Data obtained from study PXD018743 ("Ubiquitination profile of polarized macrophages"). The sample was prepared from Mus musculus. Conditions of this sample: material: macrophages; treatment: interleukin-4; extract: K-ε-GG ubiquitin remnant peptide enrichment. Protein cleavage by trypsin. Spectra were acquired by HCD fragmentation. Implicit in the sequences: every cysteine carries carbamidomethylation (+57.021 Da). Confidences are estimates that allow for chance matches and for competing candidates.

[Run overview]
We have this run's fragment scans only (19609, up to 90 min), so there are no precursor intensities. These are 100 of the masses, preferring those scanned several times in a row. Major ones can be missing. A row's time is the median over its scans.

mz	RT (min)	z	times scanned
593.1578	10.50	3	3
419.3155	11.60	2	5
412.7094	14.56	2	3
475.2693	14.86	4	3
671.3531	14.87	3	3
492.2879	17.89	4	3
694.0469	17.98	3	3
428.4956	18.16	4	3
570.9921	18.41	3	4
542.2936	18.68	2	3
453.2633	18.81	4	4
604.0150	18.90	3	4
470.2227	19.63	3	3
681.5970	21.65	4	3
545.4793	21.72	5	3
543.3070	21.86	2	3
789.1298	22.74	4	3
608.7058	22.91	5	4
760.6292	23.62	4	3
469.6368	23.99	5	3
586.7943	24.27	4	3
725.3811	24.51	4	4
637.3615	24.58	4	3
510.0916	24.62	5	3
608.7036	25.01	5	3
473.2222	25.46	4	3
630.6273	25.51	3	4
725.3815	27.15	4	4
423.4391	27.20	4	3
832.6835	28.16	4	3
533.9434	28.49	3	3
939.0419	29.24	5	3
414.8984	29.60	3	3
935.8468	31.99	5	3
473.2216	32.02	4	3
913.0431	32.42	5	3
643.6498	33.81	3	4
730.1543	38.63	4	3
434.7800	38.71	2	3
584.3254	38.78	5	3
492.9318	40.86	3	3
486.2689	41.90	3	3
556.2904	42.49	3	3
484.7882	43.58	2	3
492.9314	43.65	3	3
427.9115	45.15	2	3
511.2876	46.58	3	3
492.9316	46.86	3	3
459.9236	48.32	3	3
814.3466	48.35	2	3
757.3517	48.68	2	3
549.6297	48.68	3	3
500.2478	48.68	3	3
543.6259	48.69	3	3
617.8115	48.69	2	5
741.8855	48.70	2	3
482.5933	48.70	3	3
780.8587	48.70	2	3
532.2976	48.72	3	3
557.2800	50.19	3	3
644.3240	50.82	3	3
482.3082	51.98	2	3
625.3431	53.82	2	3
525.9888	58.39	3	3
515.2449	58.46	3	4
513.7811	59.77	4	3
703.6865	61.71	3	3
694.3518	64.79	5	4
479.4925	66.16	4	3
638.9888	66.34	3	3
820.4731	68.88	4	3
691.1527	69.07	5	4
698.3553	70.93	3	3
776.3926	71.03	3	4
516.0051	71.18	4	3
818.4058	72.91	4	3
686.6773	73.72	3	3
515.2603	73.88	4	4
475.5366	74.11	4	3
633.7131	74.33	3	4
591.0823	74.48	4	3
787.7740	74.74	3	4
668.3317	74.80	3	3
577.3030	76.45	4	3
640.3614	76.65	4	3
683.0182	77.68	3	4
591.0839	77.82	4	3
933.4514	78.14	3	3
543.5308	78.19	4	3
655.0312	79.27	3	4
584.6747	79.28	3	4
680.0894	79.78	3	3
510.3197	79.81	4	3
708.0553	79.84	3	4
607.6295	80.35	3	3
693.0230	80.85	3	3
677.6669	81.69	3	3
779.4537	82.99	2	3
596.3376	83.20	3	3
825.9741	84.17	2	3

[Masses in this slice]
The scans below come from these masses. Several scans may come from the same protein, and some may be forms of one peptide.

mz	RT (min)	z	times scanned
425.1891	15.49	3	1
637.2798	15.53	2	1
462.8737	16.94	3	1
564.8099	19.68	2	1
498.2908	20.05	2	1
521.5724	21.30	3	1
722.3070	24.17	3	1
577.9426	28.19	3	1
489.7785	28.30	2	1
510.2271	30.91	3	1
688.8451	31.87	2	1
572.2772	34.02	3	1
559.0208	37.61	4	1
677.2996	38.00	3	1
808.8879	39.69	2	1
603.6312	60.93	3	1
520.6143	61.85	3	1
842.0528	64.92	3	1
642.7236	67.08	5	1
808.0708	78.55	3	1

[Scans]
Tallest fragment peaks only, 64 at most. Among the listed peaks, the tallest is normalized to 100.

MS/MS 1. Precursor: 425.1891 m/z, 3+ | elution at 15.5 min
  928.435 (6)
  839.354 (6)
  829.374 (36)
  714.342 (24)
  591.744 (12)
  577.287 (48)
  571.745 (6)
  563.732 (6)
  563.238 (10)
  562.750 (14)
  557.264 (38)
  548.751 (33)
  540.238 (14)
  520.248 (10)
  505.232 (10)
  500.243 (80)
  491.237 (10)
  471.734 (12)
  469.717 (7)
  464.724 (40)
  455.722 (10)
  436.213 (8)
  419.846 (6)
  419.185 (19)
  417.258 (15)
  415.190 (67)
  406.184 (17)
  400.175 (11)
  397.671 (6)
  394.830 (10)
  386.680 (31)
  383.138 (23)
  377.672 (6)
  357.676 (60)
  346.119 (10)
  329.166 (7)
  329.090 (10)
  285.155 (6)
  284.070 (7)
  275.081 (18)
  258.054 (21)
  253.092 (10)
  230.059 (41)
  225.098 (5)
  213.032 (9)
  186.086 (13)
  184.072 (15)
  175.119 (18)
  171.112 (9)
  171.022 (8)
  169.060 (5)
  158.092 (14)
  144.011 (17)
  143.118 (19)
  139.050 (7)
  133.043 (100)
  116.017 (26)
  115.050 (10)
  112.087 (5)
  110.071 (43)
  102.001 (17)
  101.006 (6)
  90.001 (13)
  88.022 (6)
Fragment annotation: 175.119: y1, 417.258: y2, 577.287: y3, 714.342: y4, 357.676: y4++, 829.374: y5, 415.190: y5++, 928.435: y6, 464.724: y6++, 500.243: y7++, 557.264: y8++, 275.081: b2, 346.119: b3, 158.092: y1-NH3, 406.184: y5-H2O++, 455.722: y6-H2O++, 491.237: y7-H2O++, 548.751: y8-NH3++, 258.054: b2-NH3, 329.090: b3-NH3, 133.043: a1, 419.185: parent-H2O+++, 143.118: AV-CO internal, 171.112: AV internal, 186.086: NA internal, 225.098: DH-CO internal, 253.092: DH internal, 285.155: NAV internal, 540.238: HCK[+114.0429] internal, 110.071: immonium H, 112.087: immonium R-NH3
Proposed sequence: CNAVDHCK[+114.0429]R [confident]

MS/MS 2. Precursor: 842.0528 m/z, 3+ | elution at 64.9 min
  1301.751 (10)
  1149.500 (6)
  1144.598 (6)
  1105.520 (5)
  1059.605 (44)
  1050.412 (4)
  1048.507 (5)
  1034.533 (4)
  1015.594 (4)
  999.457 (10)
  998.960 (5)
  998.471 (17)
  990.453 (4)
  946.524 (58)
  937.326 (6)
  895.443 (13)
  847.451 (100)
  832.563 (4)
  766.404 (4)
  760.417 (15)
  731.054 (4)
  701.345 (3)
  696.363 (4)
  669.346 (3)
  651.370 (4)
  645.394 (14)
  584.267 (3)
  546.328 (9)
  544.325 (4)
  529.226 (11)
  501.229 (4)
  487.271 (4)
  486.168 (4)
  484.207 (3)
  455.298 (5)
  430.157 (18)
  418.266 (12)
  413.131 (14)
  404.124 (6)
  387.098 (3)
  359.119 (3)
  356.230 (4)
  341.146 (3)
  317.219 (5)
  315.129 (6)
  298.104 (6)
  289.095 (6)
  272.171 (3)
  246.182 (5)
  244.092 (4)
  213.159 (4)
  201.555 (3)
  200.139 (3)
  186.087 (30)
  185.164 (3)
Fragment annotation: 246.182: y2, 317.219: y3, 418.266: y4, 546.328: y5, 645.394: y6, 760.417: y7, 847.451: y8, 946.524: y9, 1059.605: y10, 1301.751: y11, 651.370: y11++, 998.471: y16++, 1105.520: y18++, 186.087: b2, 315.129: b3, 430.157: b4, 529.226: b5, 298.104: b3-NH3, 413.131: b4-NH3, 501.229: a5, 185.164: LV-CO internal, 213.159: LV internal, 244.092: NE internal, 289.095: CQ internal, 356.230: K[+114.0429]L internal, 359.119: NED internal, 404.124: CQD internal, 455.298: K[+114.0429]LV internal, 487.271: MK[+114.0429]L internal
Proposed sequence: ANEDVCQDCMK[+114.0429]LVSDVQTAVK [confident]

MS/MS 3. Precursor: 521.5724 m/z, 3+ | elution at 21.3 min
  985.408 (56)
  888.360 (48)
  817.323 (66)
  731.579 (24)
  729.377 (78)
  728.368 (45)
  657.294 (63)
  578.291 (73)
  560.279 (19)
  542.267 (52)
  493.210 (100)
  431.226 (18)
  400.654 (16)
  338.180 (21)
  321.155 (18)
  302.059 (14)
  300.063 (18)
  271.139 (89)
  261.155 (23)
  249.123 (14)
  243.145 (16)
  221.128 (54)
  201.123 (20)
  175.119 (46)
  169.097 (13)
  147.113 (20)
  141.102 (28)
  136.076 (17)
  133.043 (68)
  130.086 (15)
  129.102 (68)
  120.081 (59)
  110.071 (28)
Fragment annotation: 147.113: y1, 261.155: y2, 542.267: y5, 657.294: y6, 817.323: y7, 888.360: y8, 985.408: y9, 493.210: y9++, 431.226: b3, 578.291: b4, 338.180: b5++, 129.102: y1-H2O, 130.086: y1-NH3, 243.145: y2-H2O, 400.654: y7-NH3++, 560.279: b4-H2O, 728.368: b6-H2O, 141.102: PA-CO internal, 169.097: PA internal, 221.128: TF-CO internal, 249.123: TF internal, 110.071: immonium H, 120.081: immonium F, 133.043: immonium C(cam)
Proposed sequence: SK[+114.0429]TFPACDGSHNK [confident]

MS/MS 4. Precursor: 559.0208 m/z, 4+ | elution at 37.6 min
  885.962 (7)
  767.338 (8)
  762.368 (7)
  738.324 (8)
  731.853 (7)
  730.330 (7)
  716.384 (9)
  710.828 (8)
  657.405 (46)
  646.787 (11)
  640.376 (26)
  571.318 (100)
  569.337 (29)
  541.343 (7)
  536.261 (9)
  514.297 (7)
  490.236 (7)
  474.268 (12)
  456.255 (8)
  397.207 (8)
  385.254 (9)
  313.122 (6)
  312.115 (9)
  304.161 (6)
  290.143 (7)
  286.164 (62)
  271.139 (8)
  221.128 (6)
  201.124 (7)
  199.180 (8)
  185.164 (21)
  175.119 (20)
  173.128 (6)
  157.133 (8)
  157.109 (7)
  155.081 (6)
Fragment annotation: no ion series assigned
Proposed sequence: unknown

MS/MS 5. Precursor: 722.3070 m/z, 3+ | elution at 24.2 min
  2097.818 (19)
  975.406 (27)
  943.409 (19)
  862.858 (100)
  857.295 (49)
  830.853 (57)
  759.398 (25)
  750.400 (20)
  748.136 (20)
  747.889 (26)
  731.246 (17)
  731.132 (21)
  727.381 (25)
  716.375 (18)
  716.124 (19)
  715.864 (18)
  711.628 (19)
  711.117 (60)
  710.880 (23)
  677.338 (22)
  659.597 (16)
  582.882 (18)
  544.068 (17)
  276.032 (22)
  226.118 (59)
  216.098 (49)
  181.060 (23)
Fragment annotation: 857.295: y6, 862.858: y13++, 975.406: y15++, 216.098: b2, 830.853: y13-CH4SO++, 943.409: y15-CH4SO++
Proposed sequence: SQPQPK[+114.0429]ANEDVCQDCM[+15.9949]K [possible]

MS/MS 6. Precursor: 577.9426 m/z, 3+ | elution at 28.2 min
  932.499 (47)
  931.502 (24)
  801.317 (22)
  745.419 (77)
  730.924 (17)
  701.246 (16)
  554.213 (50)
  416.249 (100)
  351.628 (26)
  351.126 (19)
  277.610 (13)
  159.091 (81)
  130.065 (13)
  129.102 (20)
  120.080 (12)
Fragment annotation: 416.249: y4, 745.419: y6, 931.502: y7, 554.213: b4, 277.610: b4++, 701.246: b5, 351.126: b5++, 129.102: y1-H2O, 159.091: immonium W, 351.628: b5++ 13C, 932.499: y7 13C
Proposed sequence: HCQQM[+15.9949]VWSK[+114.0429]PTAK picked at isotope +1 [probable]

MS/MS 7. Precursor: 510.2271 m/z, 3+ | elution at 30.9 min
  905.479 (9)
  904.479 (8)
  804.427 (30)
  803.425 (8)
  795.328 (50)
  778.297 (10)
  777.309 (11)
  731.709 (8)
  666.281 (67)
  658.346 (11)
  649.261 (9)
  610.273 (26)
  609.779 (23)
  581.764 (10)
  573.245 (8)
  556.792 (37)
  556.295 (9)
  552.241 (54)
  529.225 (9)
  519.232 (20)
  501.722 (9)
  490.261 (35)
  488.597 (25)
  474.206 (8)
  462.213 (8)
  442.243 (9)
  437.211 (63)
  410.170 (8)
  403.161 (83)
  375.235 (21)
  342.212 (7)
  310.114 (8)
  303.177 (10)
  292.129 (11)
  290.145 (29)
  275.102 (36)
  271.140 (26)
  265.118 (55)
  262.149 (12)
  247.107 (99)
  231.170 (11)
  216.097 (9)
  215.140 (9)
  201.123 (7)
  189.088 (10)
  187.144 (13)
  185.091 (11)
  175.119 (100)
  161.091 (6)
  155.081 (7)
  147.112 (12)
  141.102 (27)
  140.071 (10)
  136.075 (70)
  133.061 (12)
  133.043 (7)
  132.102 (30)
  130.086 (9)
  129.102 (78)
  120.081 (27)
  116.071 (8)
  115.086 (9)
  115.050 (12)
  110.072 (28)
Fragment annotation: 175.119: y1, 290.145: y2, 437.211: y3, 552.241: y4, 666.281: y5, 795.328: y6, 519.232: y7++, 649.261: y5-NH3, 777.309: y6-H2O, 778.297: y6-NH3, 609.779: y9-H2O++, 610.273: y9-NH3++, 275.102: b2-H2O, 403.161: b3-H2O, 474.206: b4-H2O, 265.118: a2, 292.129: YQ internal, 442.243: QAK[+114.0429] internal, 120.081: immonium F, 136.075: immonium Y
Proposed sequence: EYQAK[+114.0429]ENDFDR [confident]

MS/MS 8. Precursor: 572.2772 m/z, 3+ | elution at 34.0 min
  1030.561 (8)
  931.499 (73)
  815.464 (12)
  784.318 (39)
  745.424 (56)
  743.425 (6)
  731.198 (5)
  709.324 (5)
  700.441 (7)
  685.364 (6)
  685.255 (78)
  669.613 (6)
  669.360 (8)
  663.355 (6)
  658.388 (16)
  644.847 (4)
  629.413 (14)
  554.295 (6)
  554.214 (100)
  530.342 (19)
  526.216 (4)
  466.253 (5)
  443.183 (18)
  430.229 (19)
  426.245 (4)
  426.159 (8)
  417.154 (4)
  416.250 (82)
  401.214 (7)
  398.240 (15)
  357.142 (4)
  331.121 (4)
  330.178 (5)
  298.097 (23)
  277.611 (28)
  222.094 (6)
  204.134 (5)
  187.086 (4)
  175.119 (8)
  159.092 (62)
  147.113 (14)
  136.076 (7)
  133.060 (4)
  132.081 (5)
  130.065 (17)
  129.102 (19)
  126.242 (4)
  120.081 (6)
Fragment annotation: 147.113: y1, 416.250: y4, 658.388: y5, 745.424: y6, 931.499: y7, 466.253: y7++, 1030.561: y8, 298.097: b2, 426.159: b3, 554.214: b4, 277.611: b4++, 685.255: b5, 784.318: b6, 129.102: y1-H2O, 398.240: y4-H2O, 526.216: a4, 330.178: SK[+114.0429] internal, 417.154: CQQ internal, 159.092: immonium W
Proposed sequence: HCQQMVWSK[+114.0429]PTAK [confident]

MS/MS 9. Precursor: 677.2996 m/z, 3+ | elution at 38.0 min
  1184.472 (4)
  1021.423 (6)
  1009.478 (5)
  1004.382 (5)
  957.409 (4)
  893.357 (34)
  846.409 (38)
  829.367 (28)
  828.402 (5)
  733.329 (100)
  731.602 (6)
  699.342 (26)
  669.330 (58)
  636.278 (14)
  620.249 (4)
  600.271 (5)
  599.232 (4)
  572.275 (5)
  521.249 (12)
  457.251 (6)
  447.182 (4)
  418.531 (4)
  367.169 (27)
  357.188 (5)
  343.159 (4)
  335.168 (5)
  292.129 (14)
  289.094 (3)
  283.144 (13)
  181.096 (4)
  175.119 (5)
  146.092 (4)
Fragment annotation: 175.119: y1, 521.249: y4, 636.278: y5, 733.329: y6, 367.169: y6++, 893.357: y7, 447.182: y7++, 1021.423: y8, 1184.472: y9, 357.188: b2, 600.271: b4, 699.342: b5, 846.409: b6, 1009.478: b7, 457.251: y4-CH4SO, 669.330: y6-CH4SO, 335.168: y6-CH4SO++, 829.367: y7-CH4SO, 1004.382: y8-NH3, 292.129: b4-NH3++, 828.402: b6-H2O, 572.275: a4, 289.094: QC internal, 343.159: NEV internal, 599.232: FYQC internal
Proposed sequence: NK[+114.0429]NEVFYQCPDQM[+15.9949]AR [confident]

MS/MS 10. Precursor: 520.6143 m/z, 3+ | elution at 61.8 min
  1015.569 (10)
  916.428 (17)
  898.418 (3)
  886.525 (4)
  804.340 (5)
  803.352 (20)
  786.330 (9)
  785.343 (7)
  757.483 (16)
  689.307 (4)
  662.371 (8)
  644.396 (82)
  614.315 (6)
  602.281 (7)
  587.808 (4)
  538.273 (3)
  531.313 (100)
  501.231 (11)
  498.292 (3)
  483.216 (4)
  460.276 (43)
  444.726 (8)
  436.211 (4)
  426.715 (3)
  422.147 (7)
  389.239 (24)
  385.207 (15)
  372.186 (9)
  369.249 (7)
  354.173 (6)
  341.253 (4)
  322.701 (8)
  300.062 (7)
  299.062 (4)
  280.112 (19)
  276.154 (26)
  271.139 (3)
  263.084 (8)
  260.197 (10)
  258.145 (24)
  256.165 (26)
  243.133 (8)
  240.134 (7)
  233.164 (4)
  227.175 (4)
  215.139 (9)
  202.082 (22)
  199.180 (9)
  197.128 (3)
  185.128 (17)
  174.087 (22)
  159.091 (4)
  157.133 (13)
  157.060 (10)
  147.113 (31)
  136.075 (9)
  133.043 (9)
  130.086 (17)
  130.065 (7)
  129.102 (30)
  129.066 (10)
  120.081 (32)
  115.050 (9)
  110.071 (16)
Fragment annotation: 147.113: y1, 276.154: y2, 389.239: y3, 460.276: y4, 531.313: y5, 644.396: y6, 322.701: y6++, 757.483: y7, 886.525: y8, 1015.569: y9, 202.082: b2, 803.352: b6, 916.428: b7, 129.102: y1-H2O, 130.086: y1-NH3, 258.145: y2-H2O, 785.343: b6-H2O, 786.330: b6-NH3, 898.418: b7-H2O, 174.087: a2, 157.133: LA-CO internal, 185.128: LA internal, 199.180: IL-CO internal, 215.139: EI-CO internal, 227.175: IL internal, 243.133: EI internal, 256.165: LAA internal, 369.249: ILAA internal, 372.186: K[+114.0429]E internal, 385.207: AALE internal, 483.216: K[+114.0429]EE-H2O internal, 501.231: K[+114.0429]EE internal, 602.281: TK[+114.0429]EE internal, 614.315: K[+114.0429]EEI internal
Proposed sequence: NSTK[+114.0429]EEILAALEK [confident]

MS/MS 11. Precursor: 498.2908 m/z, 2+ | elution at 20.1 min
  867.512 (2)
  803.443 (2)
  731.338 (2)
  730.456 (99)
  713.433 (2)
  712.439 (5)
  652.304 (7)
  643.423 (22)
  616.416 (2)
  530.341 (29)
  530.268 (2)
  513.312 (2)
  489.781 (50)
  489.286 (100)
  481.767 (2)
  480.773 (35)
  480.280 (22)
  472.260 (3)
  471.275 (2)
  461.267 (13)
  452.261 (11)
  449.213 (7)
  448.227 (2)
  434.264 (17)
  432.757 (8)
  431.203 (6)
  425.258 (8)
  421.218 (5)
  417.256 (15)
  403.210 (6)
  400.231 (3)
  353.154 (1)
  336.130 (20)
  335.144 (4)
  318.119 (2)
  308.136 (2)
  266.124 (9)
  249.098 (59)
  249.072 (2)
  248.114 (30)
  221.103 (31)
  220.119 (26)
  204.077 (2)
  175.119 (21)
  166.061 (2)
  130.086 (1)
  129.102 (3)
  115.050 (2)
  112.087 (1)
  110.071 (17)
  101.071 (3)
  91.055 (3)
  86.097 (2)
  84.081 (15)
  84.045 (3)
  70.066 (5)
Fragment annotation: 175.119: y1, 417.256: y2, 530.341: y3, 643.423: y4, 730.456: y5, 867.512: y6, 434.264: y6++, 266.124: b2, 353.154: b3, 400.231: y2-NH3, 513.312: y3-NH3, 712.439: y5-H2O, 713.433: y5-NH3, 425.258: y6-H2O++, 248.114: b2-H2O, 249.098: b2-NH3, 335.144: b3-H2O, 336.130: b3-NH3, 448.227: b4-H2O, 449.213: b4-NH3, 101.071: a1, 489.286: parent-H2O++, 489.781: parent-NH3++, 84.045: immonium Q-NH3, 86.097: immonium L/I, 110.071: immonium H, 112.087: immonium R-NH3
Proposed sequence: QHSLLK[+114.0429]R [confident]

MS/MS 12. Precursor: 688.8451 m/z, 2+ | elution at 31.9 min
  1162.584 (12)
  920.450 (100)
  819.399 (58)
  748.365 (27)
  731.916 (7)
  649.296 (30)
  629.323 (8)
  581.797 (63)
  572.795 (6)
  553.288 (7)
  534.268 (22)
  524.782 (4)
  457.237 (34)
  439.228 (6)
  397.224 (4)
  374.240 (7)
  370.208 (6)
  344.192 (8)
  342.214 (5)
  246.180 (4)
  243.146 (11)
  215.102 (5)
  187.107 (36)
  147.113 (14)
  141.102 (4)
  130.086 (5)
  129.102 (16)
Fragment annotation: 147.113: y1, 246.180: y2, 374.240: y4, 534.268: y5, 649.296: y6, 748.365: y7, 819.399: y8, 920.450: y9, 1162.584: y10, 581.797: y10++, 215.102: b2, 457.237: b3, 629.323: b5, 129.102: y1-H2O, 130.086: y1-NH3, 572.795: y10-H2O++, 439.228: b3-H2O, 187.107: a2, 342.214: VK[+114.0429] internal, 344.192: K[+114.0429]T internal
Proposed sequence: DVK[+114.0429]TAVDCGAVK [confident]

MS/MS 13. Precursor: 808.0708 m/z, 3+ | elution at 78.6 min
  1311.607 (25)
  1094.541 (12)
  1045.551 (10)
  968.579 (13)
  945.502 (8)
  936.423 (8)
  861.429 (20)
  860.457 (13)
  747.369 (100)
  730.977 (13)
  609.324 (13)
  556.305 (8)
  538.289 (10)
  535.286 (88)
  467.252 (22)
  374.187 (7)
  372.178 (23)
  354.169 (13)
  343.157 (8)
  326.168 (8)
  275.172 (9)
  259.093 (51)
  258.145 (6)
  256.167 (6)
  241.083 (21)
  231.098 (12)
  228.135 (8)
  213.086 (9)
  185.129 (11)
Fragment annotation: 275.172: y2, 535.286: y4, 747.369: y6, 374.187: y6++, 860.457: y7, 1094.541: y9, 1311.607: y11, 259.093: b2, 372.178: b3, 556.305: b5, 258.145: y2-NH3, 241.083: b2-H2O, 354.169: b3-H2O, 467.252: b4-H2O, 538.289: b5-H2O, 609.324: b6-H2O, 231.098: a2, 185.129: LA internal, 213.086: PD internal, 256.167: LAA internal
Proposed sequence: EEILAALEK[+114.0429]GCSFLPDPYQK [probable]

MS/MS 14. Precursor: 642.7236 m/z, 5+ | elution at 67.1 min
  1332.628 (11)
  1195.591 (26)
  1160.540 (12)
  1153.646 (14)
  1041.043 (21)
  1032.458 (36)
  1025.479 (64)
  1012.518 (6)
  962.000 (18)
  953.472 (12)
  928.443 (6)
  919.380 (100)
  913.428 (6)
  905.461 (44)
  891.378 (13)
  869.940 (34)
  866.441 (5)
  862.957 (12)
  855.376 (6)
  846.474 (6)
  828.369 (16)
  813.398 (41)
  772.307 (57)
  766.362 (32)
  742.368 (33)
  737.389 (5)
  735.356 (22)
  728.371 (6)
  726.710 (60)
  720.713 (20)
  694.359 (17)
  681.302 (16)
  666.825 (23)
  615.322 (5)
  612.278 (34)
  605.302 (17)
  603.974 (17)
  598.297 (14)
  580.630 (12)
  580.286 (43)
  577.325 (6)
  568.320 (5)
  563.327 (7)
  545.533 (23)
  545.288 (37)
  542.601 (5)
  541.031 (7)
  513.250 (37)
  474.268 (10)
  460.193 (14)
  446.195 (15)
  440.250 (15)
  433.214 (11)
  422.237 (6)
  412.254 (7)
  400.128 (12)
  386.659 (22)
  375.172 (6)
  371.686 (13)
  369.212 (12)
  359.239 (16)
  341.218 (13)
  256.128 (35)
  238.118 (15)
Fragment annotation: 359.239: y3, 474.268: y4, 605.302: y5, 742.368: y6, 371.686: y6++, 1025.479: y9, 513.250: y9++, 1195.591: y11, 598.297: y11++, 1332.628: y12, 666.825: y12++, 735.356: y13++, 813.398: y15++, 542.601: y15+++, 869.940: y16++, 905.461: y17++, 603.974: y17+++, 962.000: y18++, 1012.518: y19++, 1041.043: y20++, 694.359: y20+++, 726.710: y21+++, 400.128: b3, 612.278: b5, 772.307: b6, 386.659: b6++, 919.380: b7, 460.193: b7++, 1032.458: b8, 855.376: b7-CH4SO, 891.378: a7, 238.118: PGT-H2O internal, 256.128: PGT internal, 341.218: ALGV internal, 369.212: LPGT internal, 440.250: PGTLA internal
Proposed sequence: M[+15.9949]DHLVCFLPGTLALGVHHGLPADHMDLAR [confident]

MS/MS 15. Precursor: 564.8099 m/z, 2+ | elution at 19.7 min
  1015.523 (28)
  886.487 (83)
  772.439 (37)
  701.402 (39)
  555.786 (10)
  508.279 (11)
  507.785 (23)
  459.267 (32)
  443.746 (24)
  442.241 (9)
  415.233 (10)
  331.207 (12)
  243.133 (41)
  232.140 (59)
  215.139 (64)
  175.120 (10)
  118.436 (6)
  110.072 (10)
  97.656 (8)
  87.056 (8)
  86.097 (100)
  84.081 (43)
Fragment annotation: 175.120: y1, 232.140: y2, 331.207: y3, 459.267: y4, 701.402: y5, 772.439: y6, 886.487: y7, 443.746: y7++, 1015.523: y8, 243.133: b2, 442.241: y4-NH3, 215.139: a2, 86.097: immonium L/I, 87.056: immonium N
Proposed sequence: IENAK[+114.0429]QVGR [confident]

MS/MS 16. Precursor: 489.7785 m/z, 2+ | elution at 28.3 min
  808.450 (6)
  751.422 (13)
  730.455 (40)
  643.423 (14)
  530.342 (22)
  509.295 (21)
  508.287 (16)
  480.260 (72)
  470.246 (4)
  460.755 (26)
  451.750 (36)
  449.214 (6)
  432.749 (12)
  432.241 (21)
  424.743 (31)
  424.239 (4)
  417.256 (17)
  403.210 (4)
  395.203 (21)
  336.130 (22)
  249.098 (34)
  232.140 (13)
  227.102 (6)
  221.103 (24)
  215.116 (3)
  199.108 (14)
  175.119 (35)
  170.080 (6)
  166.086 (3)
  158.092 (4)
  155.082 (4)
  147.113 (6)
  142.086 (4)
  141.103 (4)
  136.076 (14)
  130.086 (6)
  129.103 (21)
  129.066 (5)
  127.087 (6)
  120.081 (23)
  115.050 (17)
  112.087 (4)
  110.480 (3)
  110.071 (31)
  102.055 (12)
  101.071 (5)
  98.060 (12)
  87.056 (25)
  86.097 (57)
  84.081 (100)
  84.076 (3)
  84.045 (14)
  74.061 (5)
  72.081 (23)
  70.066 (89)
Against scan 11, the neutral mass is about 17.02 Da lighter. Shared peaks include that scan's y1, y2, y3, y4 and y5. Shifted by that mass: that scan's b2 to 249.098, b3 to 336.130.
Fragment annotation: 175.119: y1, 417.256: y2, 530.342: y3, 643.423: y4, 730.455: y5, 249.098: b2, 336.130: b3, 449.214: b4, 158.092: y1-NH3, 84.045: a1, 221.103: a2, 86.097: immonium L/I, 101.071: immonium Q, 110.071: immonium H, 112.087: immonium R-NH3
Proposed sequence: [-17.0265]-QHSLLK[+114.0429]R [confident]

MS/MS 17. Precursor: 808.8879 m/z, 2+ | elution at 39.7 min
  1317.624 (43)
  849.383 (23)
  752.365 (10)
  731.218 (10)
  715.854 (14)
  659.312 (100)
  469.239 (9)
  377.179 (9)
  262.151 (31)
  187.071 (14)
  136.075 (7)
Fragment annotation: 262.151: y2, 377.179: y3, 849.383: y7, 1317.624: y10, 659.312: y10++, 715.854: y11++, 187.071: b2, 469.239: PEK[+114.0429] internal
Proposed sequence: DALPEK[+114.0429]ACQLDSR [probable]

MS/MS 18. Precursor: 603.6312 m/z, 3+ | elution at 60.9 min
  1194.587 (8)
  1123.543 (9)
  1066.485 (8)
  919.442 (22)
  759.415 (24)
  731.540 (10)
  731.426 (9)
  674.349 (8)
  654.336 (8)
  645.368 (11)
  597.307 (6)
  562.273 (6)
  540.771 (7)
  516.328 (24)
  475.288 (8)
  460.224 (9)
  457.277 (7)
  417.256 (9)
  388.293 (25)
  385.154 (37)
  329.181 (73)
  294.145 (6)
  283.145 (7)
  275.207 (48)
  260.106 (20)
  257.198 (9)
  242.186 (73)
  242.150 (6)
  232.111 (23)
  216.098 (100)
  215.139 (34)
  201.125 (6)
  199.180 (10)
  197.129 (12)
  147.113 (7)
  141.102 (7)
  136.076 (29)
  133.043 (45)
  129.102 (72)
Fragment annotation: 417.256: y2, 516.328: y3, 645.368: y4, 759.415: y5, 919.442: y6, 460.224: y6++, 1123.543: y8, 562.273: y8++, 1194.587: y9, 654.336: y10++, 385.154: b3-H2O, 597.307: b5-H2O, 215.139: a2, 242.150: LAG internal, 133.043: immonium C(cam)
Proposed sequence: EICVLAGFCNEVK[+114.0429]R [confident]

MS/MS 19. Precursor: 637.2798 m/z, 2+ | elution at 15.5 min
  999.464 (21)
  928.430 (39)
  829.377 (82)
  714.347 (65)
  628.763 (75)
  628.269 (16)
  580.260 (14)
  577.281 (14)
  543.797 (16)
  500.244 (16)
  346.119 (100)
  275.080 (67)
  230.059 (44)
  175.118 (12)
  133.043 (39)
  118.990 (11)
Same neutral mass as scan 1, in a different charge state and at about the same time. Recurring here: scan 1's b2, b3, y1, y3, y4, y5, y6 and y7++.
Fragment annotation: 175.118: y1, 577.281: y3, 714.347: y4, 829.377: y5, 928.430: y6, 999.464: y7, 500.244: y7++, 275.080: b2, 346.119: b3, 133.043: a1, 628.269: parent-H2O++, 628.763: parent-NH3++
Proposed sequence: CNAVDHCK[+114.0429]R [confident]

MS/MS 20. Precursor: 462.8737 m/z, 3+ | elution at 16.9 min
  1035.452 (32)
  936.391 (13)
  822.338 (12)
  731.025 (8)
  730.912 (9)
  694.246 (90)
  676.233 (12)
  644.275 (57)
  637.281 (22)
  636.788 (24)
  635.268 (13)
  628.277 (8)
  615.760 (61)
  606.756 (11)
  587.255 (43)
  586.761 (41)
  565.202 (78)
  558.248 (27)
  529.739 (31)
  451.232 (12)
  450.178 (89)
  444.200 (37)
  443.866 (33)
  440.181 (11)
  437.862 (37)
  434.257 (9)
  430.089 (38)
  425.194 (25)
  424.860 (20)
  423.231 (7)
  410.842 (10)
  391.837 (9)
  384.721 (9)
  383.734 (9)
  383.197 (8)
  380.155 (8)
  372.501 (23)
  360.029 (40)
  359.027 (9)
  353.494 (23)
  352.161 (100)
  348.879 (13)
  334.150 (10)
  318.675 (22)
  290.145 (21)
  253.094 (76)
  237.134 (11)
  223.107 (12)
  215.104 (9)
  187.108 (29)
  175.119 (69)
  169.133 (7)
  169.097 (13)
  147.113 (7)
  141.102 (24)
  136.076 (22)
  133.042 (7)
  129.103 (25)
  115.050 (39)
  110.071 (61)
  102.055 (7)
Fragment annotation: 175.119: y1, 290.145: y2, 450.178: y3, 565.202: y4, 694.246: y5, 936.391: y6, 1035.452: y7, 586.761: y8++, 644.275: y9++, 215.104: b2, 352.161: b3, 451.232: b4, 606.756: b9++, 676.233: y5-H2O, 635.268: y9-H2O++, 334.150: b3-H2O, 187.108: a2, 237.134: HV internal, 253.094: DH internal, 102.055: immonium E, 110.071: immonium H, 133.042: immonium C(cam)
Proposed sequence: VDHVK[+114.0429]EDCDR [confident]

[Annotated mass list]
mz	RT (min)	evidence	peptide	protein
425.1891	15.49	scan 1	CNAVDHCK[+114.0429]R	Psap
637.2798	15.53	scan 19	CNAVDHCK[+114.0429]R	Psap
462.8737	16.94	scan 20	VDHVK[+114.0429]EDCDR	Psap
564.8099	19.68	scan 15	IENAK[+114.0429]QVGR	Cops5
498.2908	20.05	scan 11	QHSLLK[+114.0429]R	Rps15
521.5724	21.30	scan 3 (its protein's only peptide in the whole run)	SK[+114.0429]TFPACDGSHNK	Cisd2 (rests on one peptide)
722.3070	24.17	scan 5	SQPQPK[+114.0429]ANEDVCQDCM[+15.9949]K (uncertain)	Psap, if the peptide is right
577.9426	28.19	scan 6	HCQQM[+15.9949]VWSK[+114.0429]PTAK picked at isotope +1	Psap
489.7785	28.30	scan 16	[-17.0265]-QHSLLK[+114.0429]R	Rps15
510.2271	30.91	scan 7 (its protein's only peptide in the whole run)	EYQAK[+114.0429]ENDFDR	Cope (rests on one peptide)
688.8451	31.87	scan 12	DVK[+114.0429]TAVDCGAVK	Psap
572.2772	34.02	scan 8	HCQQMVWSK[+114.0429]PTAK	Psap
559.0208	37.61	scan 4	unknown	-
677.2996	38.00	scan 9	NK[+114.0429]NEVFYQCPDQM[+15.9949]AR	Fbxo3
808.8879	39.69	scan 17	DALPEK[+114.0429]ACQLDSR	Fbxo3
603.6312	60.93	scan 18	EICVLAGFCNEVK[+114.0429]R	Psap
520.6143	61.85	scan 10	NSTK[+114.0429]EEILAALEK	Psap
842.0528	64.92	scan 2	ANEDVCQDCMK[+114.0429]LVSDVQTAVK	Psap
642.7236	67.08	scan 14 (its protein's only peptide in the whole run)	M[+15.9949]DHLVCFLPGTLALGVHHGLPADHMDLAR	Man1b1 (rests on one peptide)
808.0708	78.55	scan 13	EEILAALEK[+114.0429]GCSFLPDPYQK	Psap

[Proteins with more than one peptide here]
- Scans 1, 2, 6, 8, 10, 12, 13, 18, 19 and 20: 8 peptides of Prosaposin (Psap, Q61207). These scans cover residues 35-59, 192-212, 222-231, 265-278, 459-482 and 545-553 of its 557 residues. Scan 5 may belong here too.
- Scans 9 and 17: 2 peptides of F-box only protein 3 (Fbxo3, Q9DC63). These scans cover residues 217-231 and 317-329 of its 480 residues.